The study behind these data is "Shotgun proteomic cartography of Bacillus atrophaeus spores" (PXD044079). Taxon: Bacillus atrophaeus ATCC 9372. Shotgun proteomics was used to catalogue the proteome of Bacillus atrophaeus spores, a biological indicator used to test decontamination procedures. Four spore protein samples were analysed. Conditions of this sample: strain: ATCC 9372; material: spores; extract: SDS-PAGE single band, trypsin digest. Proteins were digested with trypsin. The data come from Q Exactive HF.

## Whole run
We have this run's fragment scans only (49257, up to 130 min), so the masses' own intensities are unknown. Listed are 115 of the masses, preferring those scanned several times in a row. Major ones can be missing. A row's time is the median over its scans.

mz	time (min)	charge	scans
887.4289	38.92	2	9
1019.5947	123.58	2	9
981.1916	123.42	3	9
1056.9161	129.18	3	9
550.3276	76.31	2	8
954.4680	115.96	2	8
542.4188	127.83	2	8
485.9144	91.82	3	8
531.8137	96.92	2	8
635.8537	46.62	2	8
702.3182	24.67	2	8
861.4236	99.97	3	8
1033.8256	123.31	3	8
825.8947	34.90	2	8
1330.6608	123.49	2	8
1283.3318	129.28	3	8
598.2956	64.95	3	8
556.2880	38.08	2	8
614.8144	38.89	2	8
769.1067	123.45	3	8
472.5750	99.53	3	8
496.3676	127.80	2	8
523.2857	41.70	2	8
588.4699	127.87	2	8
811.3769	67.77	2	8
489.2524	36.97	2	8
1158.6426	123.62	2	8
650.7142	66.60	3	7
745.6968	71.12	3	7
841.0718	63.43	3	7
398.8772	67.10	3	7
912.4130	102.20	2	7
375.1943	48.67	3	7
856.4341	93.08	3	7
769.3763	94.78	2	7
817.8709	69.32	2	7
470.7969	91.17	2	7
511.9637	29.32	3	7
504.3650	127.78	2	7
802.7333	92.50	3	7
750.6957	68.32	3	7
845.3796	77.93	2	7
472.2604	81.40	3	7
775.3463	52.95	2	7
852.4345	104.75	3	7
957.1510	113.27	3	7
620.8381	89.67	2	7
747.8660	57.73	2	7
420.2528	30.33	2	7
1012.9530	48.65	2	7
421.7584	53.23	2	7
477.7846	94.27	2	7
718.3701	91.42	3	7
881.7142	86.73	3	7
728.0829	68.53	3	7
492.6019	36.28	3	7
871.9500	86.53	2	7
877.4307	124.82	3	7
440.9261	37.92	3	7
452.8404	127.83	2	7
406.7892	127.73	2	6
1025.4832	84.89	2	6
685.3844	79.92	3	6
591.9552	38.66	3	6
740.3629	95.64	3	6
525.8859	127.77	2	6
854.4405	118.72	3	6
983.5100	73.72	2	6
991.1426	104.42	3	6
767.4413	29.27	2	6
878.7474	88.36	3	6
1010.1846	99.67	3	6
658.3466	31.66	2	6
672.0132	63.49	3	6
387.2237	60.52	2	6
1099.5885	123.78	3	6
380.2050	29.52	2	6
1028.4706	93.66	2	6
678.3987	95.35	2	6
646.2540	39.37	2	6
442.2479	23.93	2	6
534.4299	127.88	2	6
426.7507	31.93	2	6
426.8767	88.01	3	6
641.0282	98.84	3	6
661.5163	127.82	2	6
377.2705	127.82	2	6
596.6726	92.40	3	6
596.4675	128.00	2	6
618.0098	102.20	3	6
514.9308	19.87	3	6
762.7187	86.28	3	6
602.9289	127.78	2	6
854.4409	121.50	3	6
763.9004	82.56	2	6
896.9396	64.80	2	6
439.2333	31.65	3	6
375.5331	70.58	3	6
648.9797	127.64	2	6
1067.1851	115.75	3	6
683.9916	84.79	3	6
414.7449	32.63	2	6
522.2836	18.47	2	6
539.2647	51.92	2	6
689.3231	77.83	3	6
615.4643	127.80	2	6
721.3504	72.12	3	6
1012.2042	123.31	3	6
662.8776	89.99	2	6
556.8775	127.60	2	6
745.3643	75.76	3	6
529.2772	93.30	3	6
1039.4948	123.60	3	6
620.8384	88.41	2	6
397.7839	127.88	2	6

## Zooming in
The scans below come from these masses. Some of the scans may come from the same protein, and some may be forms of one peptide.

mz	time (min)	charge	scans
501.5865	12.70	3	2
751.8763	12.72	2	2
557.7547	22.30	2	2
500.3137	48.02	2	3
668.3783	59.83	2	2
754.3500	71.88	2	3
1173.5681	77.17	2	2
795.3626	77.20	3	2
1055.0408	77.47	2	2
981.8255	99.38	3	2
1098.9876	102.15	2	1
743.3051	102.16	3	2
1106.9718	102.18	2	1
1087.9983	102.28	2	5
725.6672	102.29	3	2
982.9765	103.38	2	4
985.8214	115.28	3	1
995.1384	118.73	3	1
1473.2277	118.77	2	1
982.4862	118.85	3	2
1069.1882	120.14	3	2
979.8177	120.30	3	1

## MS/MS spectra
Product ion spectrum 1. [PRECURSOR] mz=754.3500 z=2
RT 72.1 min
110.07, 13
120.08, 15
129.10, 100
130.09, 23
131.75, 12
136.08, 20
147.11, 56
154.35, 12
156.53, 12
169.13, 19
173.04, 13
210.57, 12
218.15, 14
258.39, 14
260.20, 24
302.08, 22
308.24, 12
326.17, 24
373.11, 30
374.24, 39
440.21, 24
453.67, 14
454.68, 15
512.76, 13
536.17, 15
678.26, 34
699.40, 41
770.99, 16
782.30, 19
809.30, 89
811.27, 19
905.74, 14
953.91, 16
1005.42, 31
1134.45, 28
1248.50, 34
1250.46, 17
Marked peaks: 129.10 y1-H2O, 809.30 b7, 147.11 y1, 699.40 y6, 374.24 y3, 1248.50 b11, 678.26 b6, 1005.42 b9, 1134.45 b10, 260.20 y2, 440.21 internal-PVEN, 326.17 internal-PVE, 130.09 y1-NH3, 136.08 imm(Y)
First choice: M[Oxidation]AE[Dehydrated]AYNMPVENIK
Assignment confidence: low
Not ruled out: MAE[Dehydrated]AYNM[Oxidation]PVENIK [very low]
Positional isomers that this scan does not fully resolve.

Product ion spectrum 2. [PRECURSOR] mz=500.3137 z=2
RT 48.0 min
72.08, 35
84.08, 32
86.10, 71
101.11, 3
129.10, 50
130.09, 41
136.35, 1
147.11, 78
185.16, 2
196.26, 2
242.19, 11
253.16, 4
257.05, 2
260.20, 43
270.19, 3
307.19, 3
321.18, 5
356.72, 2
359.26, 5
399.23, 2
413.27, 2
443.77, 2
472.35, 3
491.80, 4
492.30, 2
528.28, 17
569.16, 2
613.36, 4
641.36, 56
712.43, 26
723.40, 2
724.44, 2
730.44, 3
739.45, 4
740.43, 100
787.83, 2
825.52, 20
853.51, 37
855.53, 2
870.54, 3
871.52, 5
Marked peaks: 740.43 b6, 147.11 y1, 86.10 imm(L/I), 641.36 b5, 129.10 y1-H2O, 260.20 y2, 130.09 y1-NH3, 853.51 b7, 72.08 imm(V), 84.08 imm(K-NH3), 712.43 a6, 825.52 a7, 528.28 b4, 242.19 y2-H2O, 321.18 b5²⁺, 359.26 y3, 613.36 a5, 253.16 b2-NH3, 491.80 precursor-NH3²⁺, 730.44 y6, 472.35 y4, 101.11 imm(K), 270.19 b2, 723.40 b6-NH3, 443.77 y7²⁺, 399.23 b3
First choice: LREELVLK
Assignment confidence: very high

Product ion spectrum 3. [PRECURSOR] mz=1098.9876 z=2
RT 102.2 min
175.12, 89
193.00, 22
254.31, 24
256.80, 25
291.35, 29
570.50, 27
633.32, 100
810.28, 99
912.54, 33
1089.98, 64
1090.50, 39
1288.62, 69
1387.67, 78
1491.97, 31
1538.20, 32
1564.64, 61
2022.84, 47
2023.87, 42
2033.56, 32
Marked peaks: 633.32 y5, 810.28 b8, 175.12 y1, 1387.67 y12, 1288.62 y11, 1089.98 precursor-H2O²⁺, 1564.64 b15, 2022.84 b19
First choice: ASENAEADVPQAMIDTELDR plus a sodium ion in place of a proton (+21.982 Da), site not determined
Assignment confidence: low

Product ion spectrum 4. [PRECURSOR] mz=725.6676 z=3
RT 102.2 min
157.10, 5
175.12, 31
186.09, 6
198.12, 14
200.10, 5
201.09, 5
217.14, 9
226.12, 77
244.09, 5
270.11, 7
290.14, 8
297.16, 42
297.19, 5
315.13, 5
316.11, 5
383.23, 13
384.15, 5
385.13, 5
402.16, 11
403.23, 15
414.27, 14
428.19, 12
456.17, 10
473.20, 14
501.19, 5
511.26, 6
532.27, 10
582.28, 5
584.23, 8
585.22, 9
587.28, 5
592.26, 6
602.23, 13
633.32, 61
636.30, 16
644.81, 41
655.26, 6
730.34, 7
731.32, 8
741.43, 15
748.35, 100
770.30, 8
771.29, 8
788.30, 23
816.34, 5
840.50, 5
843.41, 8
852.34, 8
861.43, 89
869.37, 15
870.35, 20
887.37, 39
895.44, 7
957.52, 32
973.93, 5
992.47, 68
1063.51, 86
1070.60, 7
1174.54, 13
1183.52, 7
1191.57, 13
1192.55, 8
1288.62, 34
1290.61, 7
Marked peaks: 748.35 y6, 861.43 y7, 1063.51 y9, 226.12 internal-PQ, 992.47 y8, 633.32 y5, 297.16 internal-PQA, 644.81 y11²⁺, 887.37 b9, 1288.62 y11, 175.12 y1, 788.30 b8, 870.35 b9-NH3, 636.30 y11-NH3²⁺, 869.37 b9-H2O, 403.23 y3, 473.20 b5, 198.12 internal-PQ-CO, 1174.54 y10-NH3, 602.23 b6, 1191.57 y10, 428.19 internal-PQAM, 402.16 b4, 532.27 y4, 456.17 b5-NH3, 585.22 b6-NH3, 770.30 b8-H2O, 584.23 b6-H2O, 731.32 y6-NH3, 290.14 y2, 843.41 y7-H2O, 270.11 b3-H2O, 1183.52 b12, 730.34 y6-H2O, 655.26 b7-H2O, 186.09 internal-NA, 244.09 internal-EN, 384.15 b4-H2O, 201.09 internal-AE, 200.10 internal-QA, 315.13 internal-ENA, 587.28 y10-H2O²⁺, 316.11 internal-EAD, 385.13 b4-NH3
First choice: ASENAEADVPQAMIDTELDR
Assignment confidence: very high

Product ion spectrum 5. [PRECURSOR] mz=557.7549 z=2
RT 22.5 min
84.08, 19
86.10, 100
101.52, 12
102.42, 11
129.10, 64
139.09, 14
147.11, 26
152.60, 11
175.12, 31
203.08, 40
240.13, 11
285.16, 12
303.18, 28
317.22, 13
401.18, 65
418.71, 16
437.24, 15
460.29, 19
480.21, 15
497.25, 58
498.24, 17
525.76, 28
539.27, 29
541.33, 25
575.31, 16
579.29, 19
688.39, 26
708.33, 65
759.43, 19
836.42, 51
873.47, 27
Marked peaks: 708.33 y5, 836.42 y6, 175.12 y1, 303.18 y2, 579.29 y4, 84.08 imm(K-NH3), 418.71 y6²⁺
First choice: M[Oxidation]MKEFEQR
Assignment confidence: low
Not ruled out: MM[Oxidation]KEFEQR [low]
Positional isomers that this scan does not fully resolve.

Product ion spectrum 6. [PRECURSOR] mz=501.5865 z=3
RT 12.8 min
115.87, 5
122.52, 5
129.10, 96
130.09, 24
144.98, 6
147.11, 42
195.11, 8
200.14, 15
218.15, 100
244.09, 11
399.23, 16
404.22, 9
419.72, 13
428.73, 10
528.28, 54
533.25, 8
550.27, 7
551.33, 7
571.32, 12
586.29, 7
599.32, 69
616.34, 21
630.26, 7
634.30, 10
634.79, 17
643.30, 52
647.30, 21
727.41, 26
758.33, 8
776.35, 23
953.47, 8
Marked peaks: 218.15 y2, 129.10 y1-H2O, 599.32 b5, 528.28 b4, 643.30 b11²⁺, 147.11 y1, 727.41 b6, 130.09 y1-NH3, 776.35 y7, 647.30 y6, 634.79 b11-NH3²⁺, 399.23 b3, 200.14 y2-H2O, 419.72 b7-H2O²⁺, 571.32 a5, 244.09 internal-EN, 634.30 b11-H2O²⁺, 428.73 b7²⁺, 404.22 y4, 533.25 y5, 953.47 b8-NH3, 758.33 y7-H2O, 630.26 y6-NH3, 550.27 b9²⁺
First choice: RLEEAKENEADAK
Assignment confidence: very high

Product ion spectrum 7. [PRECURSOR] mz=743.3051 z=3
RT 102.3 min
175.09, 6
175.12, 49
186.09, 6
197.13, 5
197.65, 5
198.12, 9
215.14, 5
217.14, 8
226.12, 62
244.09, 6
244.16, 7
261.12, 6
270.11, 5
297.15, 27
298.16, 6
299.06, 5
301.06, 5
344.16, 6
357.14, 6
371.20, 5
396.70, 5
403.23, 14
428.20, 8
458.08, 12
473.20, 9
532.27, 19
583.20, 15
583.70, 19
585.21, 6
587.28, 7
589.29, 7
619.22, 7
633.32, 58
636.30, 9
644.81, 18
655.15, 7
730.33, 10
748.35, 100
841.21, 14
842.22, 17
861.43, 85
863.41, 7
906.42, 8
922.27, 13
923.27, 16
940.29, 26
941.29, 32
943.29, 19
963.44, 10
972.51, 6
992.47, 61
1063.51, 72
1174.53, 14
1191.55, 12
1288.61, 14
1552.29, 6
Relative to scan 4, the neutral mass is about 52.91 Da heavier. Shared peaks include that scan's y5, y6, y7, y8, y9, y10, y11 and y11²⁺. Shifted by that mass: scan 4's b6 to 655.15, b8 to 841.21, b9 to 940.29.
Marked peaks: 748.35 y6, 861.43 y7, 1063.51 y9, 226.12 internal-PQ, 992.47 y8, 633.32 y5, 175.12 y1, 297.15 internal-PQA, 940.29 b9, 532.27 y4, 644.81 y11²⁺, 923.27 b9-NH3, 403.23 y3, 1174.53 y10-NH3, 1288.61 y11, 841.21 b8, 922.27 b9-H2O, 1191.55 y10, 730.33 y6-H2O, 198.12 internal-PQ-CO, 473.20 b5, 636.30 y11-NH3²⁺, 428.20 internal-PQAM, 587.28 y10-H2O²⁺, 655.15 b6, 186.09 internal-NA, 244.09 internal-EN, 197.13 internal-VP, 270.11 b3-H2O
First choice: ASENAEADVPQAMIDTELDR with an iron(III) ion in place of three protons (+52.911 Da) (unlocalised)
Assignment confidence: high

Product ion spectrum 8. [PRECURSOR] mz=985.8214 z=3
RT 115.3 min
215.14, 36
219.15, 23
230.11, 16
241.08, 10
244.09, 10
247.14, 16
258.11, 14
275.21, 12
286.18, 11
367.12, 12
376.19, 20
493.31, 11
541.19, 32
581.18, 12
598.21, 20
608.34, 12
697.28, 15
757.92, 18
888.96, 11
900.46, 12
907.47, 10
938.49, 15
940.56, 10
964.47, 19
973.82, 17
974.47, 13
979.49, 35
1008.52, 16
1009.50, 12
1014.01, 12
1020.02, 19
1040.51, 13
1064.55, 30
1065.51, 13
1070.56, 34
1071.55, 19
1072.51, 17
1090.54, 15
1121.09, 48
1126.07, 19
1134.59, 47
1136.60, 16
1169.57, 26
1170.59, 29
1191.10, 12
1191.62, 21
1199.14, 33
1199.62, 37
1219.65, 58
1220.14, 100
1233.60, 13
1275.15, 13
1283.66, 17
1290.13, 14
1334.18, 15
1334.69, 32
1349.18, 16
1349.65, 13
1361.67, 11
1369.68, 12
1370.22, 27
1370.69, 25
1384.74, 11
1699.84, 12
Marked peaks: 1121.09 y20²⁺, 979.49 precursor-H2O³⁺, 1199.14 y22²⁺, 541.19 b5-NH3, 1064.55 y19²⁺, 598.21 b6-NH3, 964.47 y17²⁺, 230.11 a2, 1008.52 y9, 1349.18 y25²⁺, 697.28 b7-NH3, 258.11 b2, 1699.84 y15, 608.34 y5, 1009.50 b10-H2O, 1014.01 y18²⁺, 275.21 y2, 493.31 y4, 1384.74 y12, 286.18 internal-TAL, 907.47 y8, 241.08 b2-NH3
First choice: QEGNEGVLTVEVDAETFKTALDDAFKK via the M+1 peak
Assignment confidence: very low
Not ruled out: Q[Deamidated]EGNEGVLTVEVDAETFKTALDDAFKK [very low]; QEGN[Deamidated]EGVLTVEVDAETFKTALDDAFKK [very low]
The 1 Da shift has two readings: isotope or deamidation.

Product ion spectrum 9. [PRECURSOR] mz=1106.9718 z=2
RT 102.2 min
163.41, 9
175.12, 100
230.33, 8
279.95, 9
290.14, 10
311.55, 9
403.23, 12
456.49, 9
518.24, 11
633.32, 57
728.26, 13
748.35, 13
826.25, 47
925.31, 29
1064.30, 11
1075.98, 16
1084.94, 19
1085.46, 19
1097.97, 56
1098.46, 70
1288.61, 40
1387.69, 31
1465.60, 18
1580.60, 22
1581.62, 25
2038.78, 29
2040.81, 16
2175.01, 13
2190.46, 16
Marked peaks: 175.12 y1, 1098.46 precursor-NH3²⁺, 633.32 y5, 1097.97 precursor-H2O²⁺, 826.25 b8, 1288.61 y11, 1387.69 y12, 925.31 b9, 1580.60 b15, 1465.60 b14, 748.35 y6, 403.23 y3, 290.14 y2
First choice: ASENAEADVPQAMIDTELDR with a calcium ion in place of two protons (+37.947 Da); the site is not settled
Assignment confidence: low

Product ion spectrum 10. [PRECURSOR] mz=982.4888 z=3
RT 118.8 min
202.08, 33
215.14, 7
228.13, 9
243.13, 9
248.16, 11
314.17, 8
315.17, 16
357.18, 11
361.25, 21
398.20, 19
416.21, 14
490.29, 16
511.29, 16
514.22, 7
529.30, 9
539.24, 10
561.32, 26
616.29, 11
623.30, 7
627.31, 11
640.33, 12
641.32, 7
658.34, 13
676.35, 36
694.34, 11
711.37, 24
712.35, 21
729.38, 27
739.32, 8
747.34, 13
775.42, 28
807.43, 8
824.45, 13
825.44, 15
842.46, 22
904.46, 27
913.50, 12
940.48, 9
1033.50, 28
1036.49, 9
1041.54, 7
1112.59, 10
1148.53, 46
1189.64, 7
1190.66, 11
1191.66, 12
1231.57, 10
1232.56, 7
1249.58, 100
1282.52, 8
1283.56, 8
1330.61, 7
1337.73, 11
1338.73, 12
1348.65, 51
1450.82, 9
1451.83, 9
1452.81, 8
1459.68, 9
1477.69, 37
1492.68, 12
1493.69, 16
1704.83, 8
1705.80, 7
Marked peaks: 1249.58 y11, 1348.65 y12, 1148.53 y10, 1477.69 y13, 676.35 y6, 202.08 b2, 1033.50 y9, 775.42 y7, 729.38 b7, 904.46 y8, 561.32 y5, 711.37 b7-H2O, 842.46 b8, 712.35 b7-NH3, 361.25 y3, 398.20 b4-H2O, 315.17 b3, 490.29 y4, 511.29 b5-H2O, 825.44 b8-NH3, 416.21 b4, 658.34 b6, 824.45 b8-H2O, 640.33 b6-H2O, 913.50 b9, 248.16 y2, 357.18 internal-ENL, 1231.57 y11-H2O, 1112.59 b11, 1459.68 y13-H2O, 529.30 b5, 243.13 internal-LE, 228.13 internal-NL, 1704.83 y15, 314.17 internal-LEA, 215.14 internal-LT, 641.32 b6-NH3, 1232.56 y11-NH3
First choice: SNLTLEAIAQAENLEVTDEEVDAELTK
Assignment confidence: very high

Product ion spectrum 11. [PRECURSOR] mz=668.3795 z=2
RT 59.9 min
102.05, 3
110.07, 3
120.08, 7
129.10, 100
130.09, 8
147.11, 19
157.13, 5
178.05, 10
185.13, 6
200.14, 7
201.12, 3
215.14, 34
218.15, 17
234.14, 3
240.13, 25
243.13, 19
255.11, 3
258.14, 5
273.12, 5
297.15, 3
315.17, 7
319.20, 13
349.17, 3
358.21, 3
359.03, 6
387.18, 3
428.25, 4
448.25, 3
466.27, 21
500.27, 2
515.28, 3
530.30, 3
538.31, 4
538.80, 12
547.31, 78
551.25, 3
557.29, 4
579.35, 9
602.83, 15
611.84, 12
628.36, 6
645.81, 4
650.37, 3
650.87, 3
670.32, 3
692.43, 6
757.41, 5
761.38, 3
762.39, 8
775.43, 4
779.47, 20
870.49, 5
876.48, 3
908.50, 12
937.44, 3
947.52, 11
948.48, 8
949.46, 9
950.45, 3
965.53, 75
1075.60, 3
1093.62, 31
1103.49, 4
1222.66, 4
Marked peaks: 129.10 y1-H2O, 547.31 y10²⁺, 965.53 y9, 215.14 a2, 1093.62 y10, 240.13 internal-EK-H2O, 466.27 y4, 779.47 y7, 147.11 y1, 243.13 b2, 218.15 y2, 602.83 y11-H2O²⁺, 319.20 y3, 538.80 y10-NH3²⁺, 908.50 y8, 611.84 y11²⁺, 947.52 y9-H2O, 579.35 y5, 130.09 y1-NH3, 200.14 y2-H2O, 120.08 imm(F), 315.17 internal-EKG, 692.43 y6, 757.41 b7, 258.14 internal-EK, 870.49 b8, 538.31 y10-H2O²⁺, 557.29 b5, 1222.66 y11, 428.25 b4, 387.18 internal-GESL, 448.25 y4-H2O, 102.05 imm(E), 1075.60 y10-H2O, 201.12 y2-NH3, 297.15 internal-EKG-H2O
First choice: IEKGESLIFTAK
Assignment confidence: very high

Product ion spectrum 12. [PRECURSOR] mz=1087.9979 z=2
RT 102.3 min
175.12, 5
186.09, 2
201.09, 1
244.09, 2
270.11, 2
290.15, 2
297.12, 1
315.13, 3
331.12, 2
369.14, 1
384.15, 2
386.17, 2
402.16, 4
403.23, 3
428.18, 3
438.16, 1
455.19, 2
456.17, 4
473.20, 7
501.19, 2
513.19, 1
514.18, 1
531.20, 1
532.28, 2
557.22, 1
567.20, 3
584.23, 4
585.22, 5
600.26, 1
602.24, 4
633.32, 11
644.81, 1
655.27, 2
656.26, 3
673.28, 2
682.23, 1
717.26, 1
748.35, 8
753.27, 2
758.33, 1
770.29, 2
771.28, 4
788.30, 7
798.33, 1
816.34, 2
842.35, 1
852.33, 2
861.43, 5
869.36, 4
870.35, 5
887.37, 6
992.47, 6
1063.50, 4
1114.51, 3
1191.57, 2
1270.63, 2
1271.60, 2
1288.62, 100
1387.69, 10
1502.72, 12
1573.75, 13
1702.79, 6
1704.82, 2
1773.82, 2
The same neutral mass as scan 4, in a different charge state and at about the same time. Recurring here: that scan's y5, y6, y7, y8, y9, y10, y11 and y11²⁺.
Marked peaks: 1288.62 y11, 1573.75 y14, 1502.72 y13, 633.32 y5, 1387.69 y12, 748.35 y6, 788.30 b8, 473.20 b5, 1702.79 y15, 887.37 b9, 992.47 y8, 861.43 y7, 870.35 b9-NH3, 585.22 b6-NH3, 175.12 y1, 602.24 b6, 1063.50 y9, 869.36 b9-H2O, 402.16 b4, 456.17 b5-NH3, 771.28 b8-NH3, 584.23 b6-H2O, 656.26 b7-NH3, 403.23 y3, 315.13 internal-ENA, 673.28 b7, 186.09 internal-NA, 770.29 b8-H2O, 455.19 b5-H2O, 244.09 internal-EN, 1271.60 y11-NH3, 655.27 b7-H2O, 1191.57 y10, 386.17 internal-NAEA, 1773.82 y16, 384.15 b4-H2O, 270.11 b3-H2O, 331.12 internal-SEN, 290.15 y2, 644.81 y11²⁺, 297.12 internal-ENA-H2O, 201.09 internal-AE
First choice: ASENAEADVPQAMIDTELDR
Assignment confidence: very high

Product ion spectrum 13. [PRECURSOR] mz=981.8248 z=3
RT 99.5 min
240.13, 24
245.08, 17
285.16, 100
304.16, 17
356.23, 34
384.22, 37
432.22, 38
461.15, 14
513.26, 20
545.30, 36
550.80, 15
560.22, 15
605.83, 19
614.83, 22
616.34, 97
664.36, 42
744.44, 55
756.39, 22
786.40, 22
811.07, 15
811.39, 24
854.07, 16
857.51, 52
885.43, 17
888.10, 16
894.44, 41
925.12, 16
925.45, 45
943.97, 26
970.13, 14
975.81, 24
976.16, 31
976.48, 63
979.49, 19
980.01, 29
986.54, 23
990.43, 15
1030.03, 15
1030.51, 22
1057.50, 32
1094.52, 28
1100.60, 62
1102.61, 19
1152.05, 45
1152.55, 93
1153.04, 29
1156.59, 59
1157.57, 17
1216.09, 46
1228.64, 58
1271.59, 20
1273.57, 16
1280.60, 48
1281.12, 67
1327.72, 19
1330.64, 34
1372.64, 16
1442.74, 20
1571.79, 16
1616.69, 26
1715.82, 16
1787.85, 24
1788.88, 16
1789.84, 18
Marked peaks: 285.16 b3, 616.34 y5, 1152.55 y20²⁺+i, 976.48 precursor-NH3³⁺+i, 1100.60 y9, 1156.59 b11, 1228.64 y10, 744.44 y6, 857.51 y7, 1280.60 y22²⁺, 1216.09 y21²⁺, 925.45 y24³⁺+i, 1152.05 y20²⁺, 664.36 y11²⁺, 894.44 y15²⁺, 432.22 y3, 384.22 b4, 545.30 y4, 356.23 a4, 1057.50 b10, 976.16 precursor-NH3³⁺, 1094.52 y19²⁺, 943.97 y16²⁺, 1616.69 b15, 975.81 precursor-H2O³⁺, 1787.85 y15, 986.54 y8, 614.83 y10²⁺, 756.39 b7, 786.40 y13²⁺, 1271.59 y22-H2O²⁺, 513.26 b5, 1442.74 y12, 979.49 y17²⁺, 1327.72 y11, 605.83 y10-H2O²⁺, 885.43 b8, 304.16 y2, 245.08 internal-DE, 1372.64 b13, 1715.82 b16, 925.12 y24³⁺, 1571.79 y13, 1030.03 y18²⁺, 550.80 y9²⁺, 461.15 internal-TDED
First choice: GLNVEKDETAVTDEDVQNELKALQER
Assignment confidence: very high

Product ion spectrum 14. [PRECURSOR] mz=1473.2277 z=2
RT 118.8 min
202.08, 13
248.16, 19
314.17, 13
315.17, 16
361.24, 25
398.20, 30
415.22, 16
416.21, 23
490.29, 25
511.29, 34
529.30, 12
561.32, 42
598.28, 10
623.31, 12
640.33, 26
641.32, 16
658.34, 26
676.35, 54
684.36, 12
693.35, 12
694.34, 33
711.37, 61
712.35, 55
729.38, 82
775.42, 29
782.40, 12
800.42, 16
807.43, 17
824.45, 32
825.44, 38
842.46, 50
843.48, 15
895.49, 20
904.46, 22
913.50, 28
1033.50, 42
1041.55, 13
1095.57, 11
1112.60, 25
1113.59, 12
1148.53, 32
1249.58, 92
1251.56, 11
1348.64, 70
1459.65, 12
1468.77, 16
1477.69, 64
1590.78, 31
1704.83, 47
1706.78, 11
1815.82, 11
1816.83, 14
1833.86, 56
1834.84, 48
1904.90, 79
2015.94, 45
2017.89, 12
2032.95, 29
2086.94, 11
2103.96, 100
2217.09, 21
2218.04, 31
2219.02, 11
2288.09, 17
Same neutral mass as scan 10, at another charge and at about the same time. The peaks in common include that scan's y7, y8, y9, y10, y11, y12, y13 and y15.
Marked peaks: 1249.58 y11, 729.38 b7, 1904.90 y17, 1348.64 y12, 1477.69 y13, 711.37 b7-H2O, 1833.86 y16, 712.35 b7-NH3, 676.35 y6, 842.46 b8, 1704.83 y15, 2015.94 y18-NH3, 561.32 y5, 1033.50 y9, 825.44 b8-NH3, 511.29 b5-H2O, 824.45 b8-H2O, 1148.53 y10, 1590.78 y14, 398.20 b4-H2O, 2032.95 y18, 775.42 y7, 913.50 b9, 640.33 b6-H2O, 658.34 b6, 1112.60 b11, 490.29 y4, 361.24 y3, 416.21 b4, 904.46 y8, 2217.09 y20, 895.49 b9-H2O, 248.16 y2, 2288.09 y21, 315.17 b3, 641.32 b6-NH3, 1468.77 b14, 415.22 internal-TLEA, 1816.83 y16-NH3, 1041.55 b10, 314.17 internal-LEA, 202.08 b2, 529.30 b5, 2086.94 y19-NH3, 1815.82 y16-H2O, 1095.57 b11-NH3
First choice: SNLTLEAIAQAENLEVTDEEVDAELTK
Assignment confidence: very high

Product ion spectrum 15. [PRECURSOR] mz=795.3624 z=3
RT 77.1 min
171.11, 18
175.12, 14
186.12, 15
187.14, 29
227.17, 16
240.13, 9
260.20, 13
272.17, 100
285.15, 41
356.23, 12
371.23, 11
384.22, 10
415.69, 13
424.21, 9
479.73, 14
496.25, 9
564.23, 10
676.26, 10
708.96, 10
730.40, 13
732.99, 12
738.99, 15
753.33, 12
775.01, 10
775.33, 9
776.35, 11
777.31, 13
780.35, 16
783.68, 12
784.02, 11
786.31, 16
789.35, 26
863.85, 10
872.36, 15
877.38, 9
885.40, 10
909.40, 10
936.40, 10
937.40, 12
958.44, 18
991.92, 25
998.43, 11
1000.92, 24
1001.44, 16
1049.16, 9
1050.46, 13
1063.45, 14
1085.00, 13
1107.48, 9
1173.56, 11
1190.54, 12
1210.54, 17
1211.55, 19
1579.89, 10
Against scan 13, the neutral mass is about 559.39 Da lighter. The peaks in common include scan 13's b3 and b4. Shifted by that mass, divided by the ion's charge: scan 13's y20²⁺ to 872.36 (y15²⁺ here), y21²⁺ to 936.40 (y16²⁺ here), y22²⁺ to 1000.92 (y17²⁺ here).
Marked peaks: 285.15 b3, 789.35 precursor-H2O³⁺, 991.92 y17-H2O²⁺, 1000.92 y17²⁺, 171.11 b2, 872.36 y15²⁺, 260.20 y2, 777.31 b7-NH3, 730.40 y6, 1050.46 y18²⁺, 356.23 a4, 1190.54 y10, 371.23 y3-H2O, 776.35 y20³⁺, 998.43 b18²⁺, 863.85 y15-NH3²⁺, 384.22 b4, 936.40 y16²⁺, 877.38 b16²⁺, 1107.48 y19²⁺, 496.25 b5-NH3
First choice: GLNVEKDETAVTDEDVQNELK with a calcium ion in place of two protons (+37.947 Da); the site is not settled
Assignment confidence: high

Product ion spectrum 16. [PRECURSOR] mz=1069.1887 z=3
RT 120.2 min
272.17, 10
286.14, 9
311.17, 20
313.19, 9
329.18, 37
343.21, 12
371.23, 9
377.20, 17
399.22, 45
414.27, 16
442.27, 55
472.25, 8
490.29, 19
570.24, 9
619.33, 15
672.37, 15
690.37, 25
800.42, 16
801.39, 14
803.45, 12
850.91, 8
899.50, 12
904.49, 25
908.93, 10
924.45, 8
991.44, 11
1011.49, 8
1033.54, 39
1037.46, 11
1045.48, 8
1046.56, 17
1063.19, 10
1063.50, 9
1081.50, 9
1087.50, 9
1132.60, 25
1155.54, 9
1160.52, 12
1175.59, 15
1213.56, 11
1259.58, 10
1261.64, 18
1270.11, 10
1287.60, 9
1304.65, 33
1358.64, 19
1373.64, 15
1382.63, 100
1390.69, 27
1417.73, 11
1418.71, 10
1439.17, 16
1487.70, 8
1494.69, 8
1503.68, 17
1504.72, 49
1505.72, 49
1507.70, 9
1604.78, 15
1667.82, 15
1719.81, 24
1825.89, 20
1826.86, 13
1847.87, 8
Marked peaks: 1382.63 y24²⁺, 442.27 b4, 1505.72 y13, 1033.54 y9, 329.18 b3, 1390.69 y12, 904.49 y8, 690.37 y6, 1132.60 y10, 1719.81 y15, 311.17 b3-H2O, 490.29 y4, 1358.64 b12, 1261.64 y11, 377.20 y3, 1503.68 y26²⁺, 1439.17 y25²⁺, 414.27 a4, 619.33 y5, 1373.64 y12-NH3, 1604.78 y14, 801.39 b14²⁺, 803.45 y7, 1037.46 b18²⁺, 1063.19 precursor-H2O³⁺, 1063.50 precursor-NH3³⁺, 570.24 internal-PELDD, 1287.60 b11, 1155.54 y20²⁺, 371.23 internal-KEL, 1487.70 y13-H2O, 1011.49 b9, 1847.87 y16, 924.45 y16²⁺, 1494.69 y26-H2O²⁺, 850.91 b15²⁺
First choice: AKELPELDDEFAKDVDEEVETLAELTEK
Assignment confidence: very high

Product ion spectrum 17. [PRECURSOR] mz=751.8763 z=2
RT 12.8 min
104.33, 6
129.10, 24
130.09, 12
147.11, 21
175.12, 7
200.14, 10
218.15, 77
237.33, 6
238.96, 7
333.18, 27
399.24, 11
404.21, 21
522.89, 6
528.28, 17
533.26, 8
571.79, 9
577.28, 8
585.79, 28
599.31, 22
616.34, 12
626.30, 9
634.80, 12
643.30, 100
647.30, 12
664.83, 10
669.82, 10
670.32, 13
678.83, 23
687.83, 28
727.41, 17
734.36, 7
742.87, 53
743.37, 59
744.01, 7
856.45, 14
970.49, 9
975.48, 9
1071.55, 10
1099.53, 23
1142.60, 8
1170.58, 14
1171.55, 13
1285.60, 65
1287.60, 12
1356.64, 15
The same neutral mass as scan 6, at another charge and at about the same time. Shared peaks include scan 6's b5, b6, b11²⁺, y1, y2, y4, y5 and y6.
Marked peaks: 643.30 b11²⁺, 218.15 y2, 1285.60 b11, 743.37 precursor-NH3²⁺, 742.87 precursor-H2O²⁺, 585.79 b10²⁺, 333.18 y3, 129.10 y1-H2O, 1099.53 b9, 678.83 b12²⁺, 599.31 b5, 404.21 y4, 147.11 y1, 528.28 b4, 727.41 b6, 1356.64 b12, 856.45 b7, 1170.58 b10, 670.32 b12-NH3²⁺, 647.30 y6, 130.09 y1-NH3, 634.80 b11-NH3²⁺, 399.24 b3, 669.82 b12-H2O²⁺, 664.83 y12-H2O²⁺, 200.14 y2-H2O, 1071.55 a9, 975.48 y9, 970.49 b8, 577.28 b10-NH3²⁺, 533.26 y5
First choice: RLEEAKENEADAK
Assignment confidence: very high

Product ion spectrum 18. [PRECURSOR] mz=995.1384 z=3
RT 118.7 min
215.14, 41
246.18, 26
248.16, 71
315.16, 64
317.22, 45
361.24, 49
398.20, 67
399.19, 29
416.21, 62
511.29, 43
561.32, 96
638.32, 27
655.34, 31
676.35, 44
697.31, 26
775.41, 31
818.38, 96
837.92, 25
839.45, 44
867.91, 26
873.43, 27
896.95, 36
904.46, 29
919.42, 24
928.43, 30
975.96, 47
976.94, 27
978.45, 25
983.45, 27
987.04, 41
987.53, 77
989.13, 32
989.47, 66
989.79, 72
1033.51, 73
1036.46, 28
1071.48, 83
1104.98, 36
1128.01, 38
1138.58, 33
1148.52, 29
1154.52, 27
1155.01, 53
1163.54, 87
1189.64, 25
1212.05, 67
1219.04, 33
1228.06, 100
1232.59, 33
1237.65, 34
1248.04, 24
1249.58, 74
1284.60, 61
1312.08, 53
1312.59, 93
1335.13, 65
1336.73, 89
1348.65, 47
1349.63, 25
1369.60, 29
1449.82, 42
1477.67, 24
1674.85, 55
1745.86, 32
Against scan 10, the neutral mass is about 37.95 Da heavier. Shared peaks include that scan's y6, y7, y8, y9, y10, y11, y12 and y13.
Marked peaks: 1228.06 y22²⁺, 561.32 y5, 1163.54 y21²⁺, 1071.48 y19²⁺, 1249.58 y11, 1033.51 y9, 248.16 y2, 398.20 b4-H2O, 989.47 precursor-NH3³⁺, 1335.13 y24²⁺, 315.16 b3, 416.21 b4, 1284.60 y23²⁺, 1155.01 y21-NH3²⁺, 361.24 y3, 1348.65 y12, 676.35 y6, 511.29 b5-H2O, 215.14 internal-LT, 1128.01 y20²⁺, 1219.04 y22-H2O²⁺, 989.13 precursor-H2O³⁺, 775.41 y7, 399.19 b4-NH3, 1148.52 y10, 904.46 y8, 1154.52 y21-H2O²⁺, 1477.67 y13
First choice: SNLTLEAIAQAENLEVTDEEVDAELTK, carrying a potassium ion in place of a proton (+37.956 Da) at an undetermined site
Assignment confidence: high

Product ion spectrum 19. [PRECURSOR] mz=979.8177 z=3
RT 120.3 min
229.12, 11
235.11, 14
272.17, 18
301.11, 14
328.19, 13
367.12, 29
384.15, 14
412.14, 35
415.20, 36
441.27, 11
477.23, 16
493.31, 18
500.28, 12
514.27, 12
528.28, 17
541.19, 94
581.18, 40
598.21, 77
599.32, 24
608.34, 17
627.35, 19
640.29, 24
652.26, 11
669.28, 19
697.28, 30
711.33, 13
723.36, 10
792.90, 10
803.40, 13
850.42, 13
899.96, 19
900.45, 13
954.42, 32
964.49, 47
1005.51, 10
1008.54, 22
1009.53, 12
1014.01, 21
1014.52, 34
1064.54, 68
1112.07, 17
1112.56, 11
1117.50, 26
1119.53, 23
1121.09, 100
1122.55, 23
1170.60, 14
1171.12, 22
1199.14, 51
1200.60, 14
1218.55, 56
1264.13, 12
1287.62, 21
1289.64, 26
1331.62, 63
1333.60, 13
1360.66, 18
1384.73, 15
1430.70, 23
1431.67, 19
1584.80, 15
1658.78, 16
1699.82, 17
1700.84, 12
Marked peaks: 1121.09 y20²⁺, 541.19 b5, 598.21 b6, 1064.54 y19²⁺, 1199.14 y22²⁺, 964.49 y17²⁺, 581.18 b6-NH3, 412.14 b4, 1014.52 y18²⁺+i, 697.28 b7, 1008.54 y9, 1014.01 y18²⁺, 899.96 y16²⁺, 669.28 a7, 493.31 y4, 608.34 y5, 1112.07 y20-H2O²⁺, 1584.80 y14, 1384.73 y12, 384.15 a4, 1170.60 y21²⁺, 301.11 internal-EGN, 850.42 y15²⁺, 328.19 internal-VEV, 229.12 internal-VE, 1112.56 y20-NH3²⁺, 1005.51 y18-NH3²⁺, 723.36 y6
First choice: [Gln->pyro-Glu]-QEGNEGVLTVEVDAETFKTALDDAFKK
Assignment confidence: very high

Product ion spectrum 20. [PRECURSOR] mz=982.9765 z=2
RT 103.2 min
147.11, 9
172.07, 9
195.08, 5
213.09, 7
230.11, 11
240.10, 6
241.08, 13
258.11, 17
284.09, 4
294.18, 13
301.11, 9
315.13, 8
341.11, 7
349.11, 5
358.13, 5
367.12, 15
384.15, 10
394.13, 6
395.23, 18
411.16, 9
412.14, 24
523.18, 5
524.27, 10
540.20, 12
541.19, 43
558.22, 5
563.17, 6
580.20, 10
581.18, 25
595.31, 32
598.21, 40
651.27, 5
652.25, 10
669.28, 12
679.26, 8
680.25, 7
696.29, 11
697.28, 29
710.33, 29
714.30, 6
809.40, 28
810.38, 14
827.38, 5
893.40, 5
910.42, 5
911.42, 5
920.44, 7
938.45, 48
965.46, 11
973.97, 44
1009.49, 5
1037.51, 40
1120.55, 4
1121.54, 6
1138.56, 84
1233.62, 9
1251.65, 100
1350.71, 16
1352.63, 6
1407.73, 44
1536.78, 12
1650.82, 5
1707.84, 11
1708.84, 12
Marked peaks: 1251.65 y11, 1138.56 y10, 938.45 y8, 973.97 precursor-H2O²⁺, 1407.73 y13, 541.19 b5-NH3, 598.21 b6-NH3, 1037.51 y9, 595.31 y5, 697.28 b7-NH3, 710.33 y6, 809.40 y7, 412.14 b4-NH3, 395.23 y3, 258.11 b2, 1350.71 y12, 294.18 y2, 241.08 b2-NH3, 1708.84 y16+i, 1536.78 y14, 540.20 b5-H2O, 696.29 b7-H2O, 230.11 a2, 1707.84 y16, 524.27 y4, 411.16 b4-H2O, 172.07 internal-GN, 301.11 internal-EGN, 147.11 y1, 1233.62 y11-H2O, 315.13 b3, 920.44 y8-H2O, 714.30 b7, 1352.63 b13-H2O, 240.10 b2-H2O, 1121.54 y10-NH3, 1009.49 b10-H2O, 558.22 b5, 358.13 internal-GNEG, 827.38 b8, 910.42 b9-H2O, 911.42 b9-NH3, 1650.82 y15, 1120.55 y10-H2O
First choice: QEGNEGVLTVEVDAETFK
Assignment confidence: very high

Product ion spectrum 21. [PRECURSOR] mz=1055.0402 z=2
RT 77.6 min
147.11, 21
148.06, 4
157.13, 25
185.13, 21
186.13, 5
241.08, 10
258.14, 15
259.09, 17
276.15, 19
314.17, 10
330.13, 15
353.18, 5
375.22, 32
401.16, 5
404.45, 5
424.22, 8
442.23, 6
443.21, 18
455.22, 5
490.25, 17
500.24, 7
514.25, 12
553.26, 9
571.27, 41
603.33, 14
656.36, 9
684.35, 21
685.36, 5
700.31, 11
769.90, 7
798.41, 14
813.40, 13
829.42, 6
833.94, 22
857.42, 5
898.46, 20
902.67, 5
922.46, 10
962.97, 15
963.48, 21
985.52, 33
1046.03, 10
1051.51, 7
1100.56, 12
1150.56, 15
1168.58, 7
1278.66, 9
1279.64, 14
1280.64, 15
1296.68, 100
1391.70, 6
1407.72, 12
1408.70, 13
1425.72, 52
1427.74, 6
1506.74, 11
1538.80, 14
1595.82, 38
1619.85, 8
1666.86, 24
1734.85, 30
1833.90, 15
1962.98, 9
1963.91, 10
Marked peaks: 1296.68 y11, 1425.72 y12, 571.27 b6, 1595.82 y14, 985.52 y8, 375.22 y3, 1734.85 b16, 157.13 a2, 1666.86 y15, 833.94 y15²⁺, 185.13 b2, 684.35 b7, 963.48 y17²⁺+i, 147.11 y1, 898.46 y16²⁺, 276.15 y2, 443.21 b4, 259.09 internal-EE, 490.25 y4, 962.97 y17²⁺, 1833.90 b17, 330.13 internal-EEA, 258.14 y2-H2O, 1280.64 b12, 798.41 y14²⁺, 603.33 y5, 1538.80 y13, 1279.64 y11-NH3, 1408.70 y12-NH3, 813.40 b8, 1407.72 y12-H2O, 514.25 b5, 1100.56 y9, 1506.74 b14, 241.08 internal-EE-H2O, 1046.03 precursor-H2O²⁺, 314.17 b3, 553.26 b6-H2O, 1278.66 y11-H2O, 1962.98 b18, 769.90 y13²⁺, 829.42 y7
First choice: AIEEAGIEPVDRPEIDVEK
Assignment confidence: very high

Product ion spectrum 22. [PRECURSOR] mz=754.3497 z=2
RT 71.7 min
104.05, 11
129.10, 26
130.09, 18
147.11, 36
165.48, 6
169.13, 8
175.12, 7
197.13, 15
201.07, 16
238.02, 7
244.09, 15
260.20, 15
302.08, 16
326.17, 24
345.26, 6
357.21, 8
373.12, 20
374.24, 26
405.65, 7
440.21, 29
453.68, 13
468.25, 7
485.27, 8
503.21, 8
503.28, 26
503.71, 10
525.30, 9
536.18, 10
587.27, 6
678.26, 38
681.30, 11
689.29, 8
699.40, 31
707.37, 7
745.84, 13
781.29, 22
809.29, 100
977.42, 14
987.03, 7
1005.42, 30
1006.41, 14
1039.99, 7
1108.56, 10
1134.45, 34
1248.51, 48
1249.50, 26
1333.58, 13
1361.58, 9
Marked peaks: 809.29 b7, 1248.51 b11, 678.26 b6, 147.11 y1, 1134.45 b10, 699.40 y6, 1005.42 b9, 440.21 internal-PVEN, 129.10 y1-H2O, 503.28 y4, 374.24 y3, 326.17 internal-PVE, 130.09 y1-NH3, 201.07 b2-H2O, 197.13 internal-PV, 260.20 y2, 244.09 internal-EN, 977.42 a9, 745.84 precursor-NH3²⁺, 1333.58 a12, 104.05 imm(M), 1361.58 b12, 485.27 y4-H2O, 169.13 internal-PV-CO, 357.21 y3-NH3
First choice: M[Oxidation]AE[Dehydrated]AYNMPVENIK
Assignment confidence: very low
Not ruled out: MAE[Dehydrated]AYNM[Oxidation]PVENIK [very low]
Positional isomers that this scan does not fully resolve.

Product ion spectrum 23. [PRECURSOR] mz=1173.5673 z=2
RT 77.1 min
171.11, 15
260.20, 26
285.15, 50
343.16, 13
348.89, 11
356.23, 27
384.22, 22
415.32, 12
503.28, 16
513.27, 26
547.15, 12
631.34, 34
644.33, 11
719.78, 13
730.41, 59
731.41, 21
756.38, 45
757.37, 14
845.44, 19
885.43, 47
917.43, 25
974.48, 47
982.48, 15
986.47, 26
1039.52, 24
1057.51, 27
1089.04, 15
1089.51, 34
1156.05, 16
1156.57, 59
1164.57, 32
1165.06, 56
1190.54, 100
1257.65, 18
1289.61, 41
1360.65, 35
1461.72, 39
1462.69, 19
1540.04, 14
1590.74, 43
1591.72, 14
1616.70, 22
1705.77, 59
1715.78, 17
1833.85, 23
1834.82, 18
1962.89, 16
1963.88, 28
Relative to scan 15, the neutral mass is about 37.95 Da lighter. The peaks in common include that scan's b2, b3, b4, y2, y6 and y10. Moved by the same mass, divided by the ion's charge: scan 15's y16²⁺ to 917.43.
Marked peaks: 1190.54 y10, 1156.57 b11, 1705.77 y15, 730.41 y6, 1165.06 precursor-NH3²⁺, 285.15 b3, 974.48 y8, 885.43 b8, 756.38 b7, 1590.74 y14, 1289.61 y11, 1461.72 y13, 1360.65 y12, 1089.51 y9, 631.34 y5, 1164.57 precursor-H2O²⁺, 1963.88 y17+i, 1057.51 b10, 356.23 a4, 513.27 b5, 260.20 y2, 986.47 b9, 917.43 y16²⁺, 1039.52 b10-H2O, 1833.85 y16, 1616.70 b15, 384.22 b4, 845.44 y7, 1257.65 b12, 1715.78 b16, 1962.89 y17, 503.28 y4, 171.11 b2
First choice: GLNVEKDETAVTDEDVQNELK
Assignment confidence: very high

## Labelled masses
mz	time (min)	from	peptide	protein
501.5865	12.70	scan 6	RLEEAKENEADAK	tig
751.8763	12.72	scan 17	RLEEAKENEADAK	tig
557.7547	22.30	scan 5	M[Oxidation]MKEFEQR (site uncertain)	tig
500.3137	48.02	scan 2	LREELVLK	tig
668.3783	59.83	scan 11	IEKGESLIFTAK	tig
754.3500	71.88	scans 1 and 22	M[Oxidation]AE[Dehydrated]AYNMPVENIK (site uncertain)	tig
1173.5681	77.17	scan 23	GLNVEKDETAVTDEDVQNELK	tig
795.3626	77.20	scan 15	GLNVEKDETAVTDEDVQNELK plus a calcium ion in place of two protons (+37.947 Da), site not determined	tig
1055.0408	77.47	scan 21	AIEEAGIEPVDRPEIDVEK	tig
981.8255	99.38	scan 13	GLNVEKDETAVTDEDVQNELKALQER	tig
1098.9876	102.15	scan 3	ASENAEADVPQAMIDTELDR, carrying a sodium ion in place of a proton (+21.982 Da) at an undetermined site (only a guess)	tig, if the peptide is right
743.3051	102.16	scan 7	ASENAEADVPQAMIDTELDR, carrying an iron(III) ion in place of three protons (+52.911 Da) at an undetermined site	tig
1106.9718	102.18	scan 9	ASENAEADVPQAMIDTELDR + a calcium ion in place of two protons (+37.947 Da) (site open) (only a guess)	tig, if the peptide is right
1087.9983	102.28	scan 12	ASENAEADVPQAMIDTELDR	tig
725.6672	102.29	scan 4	ASENAEADVPQAMIDTELDR	tig
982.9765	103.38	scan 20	QEGNEGVLTVEVDAETFK	tig
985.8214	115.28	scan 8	QEGNEGVLTVEVDAETFKTALDDAFKK via the M+1 peak (uncertain)	tig
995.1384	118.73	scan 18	SNLTLEAIAQAENLEVTDEEVDAELTK plus a potassium ion in place of a proton (+37.956 Da), site not determined	tig
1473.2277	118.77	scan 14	SNLTLEAIAQAENLEVTDEEVDAELTK	tig
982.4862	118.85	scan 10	SNLTLEAIAQAENLEVTDEEVDAELTK	tig
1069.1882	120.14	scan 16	AKELPELDDEFAKDVDEEVETLAELTEK	tig
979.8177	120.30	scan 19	[Gln->pyro-Glu]-QEGNEGVLTVEVDAETFKTALDDAFKK	tig

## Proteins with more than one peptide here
- Scans 1, 2, 4, 5, 6, 7, 8, 10, 11, 12, 13, 14, 15, 16, 17, 18, 19, 20, 21 and 23: 13 peptides of Trigger factor (tig, A0ABM5LZT8). These scans cover residues 8-34, 79-109, 123-148, 244-271, 275-323 and 359-398 of its 424 residues. Scans 3, 9 and 22 may belong here too.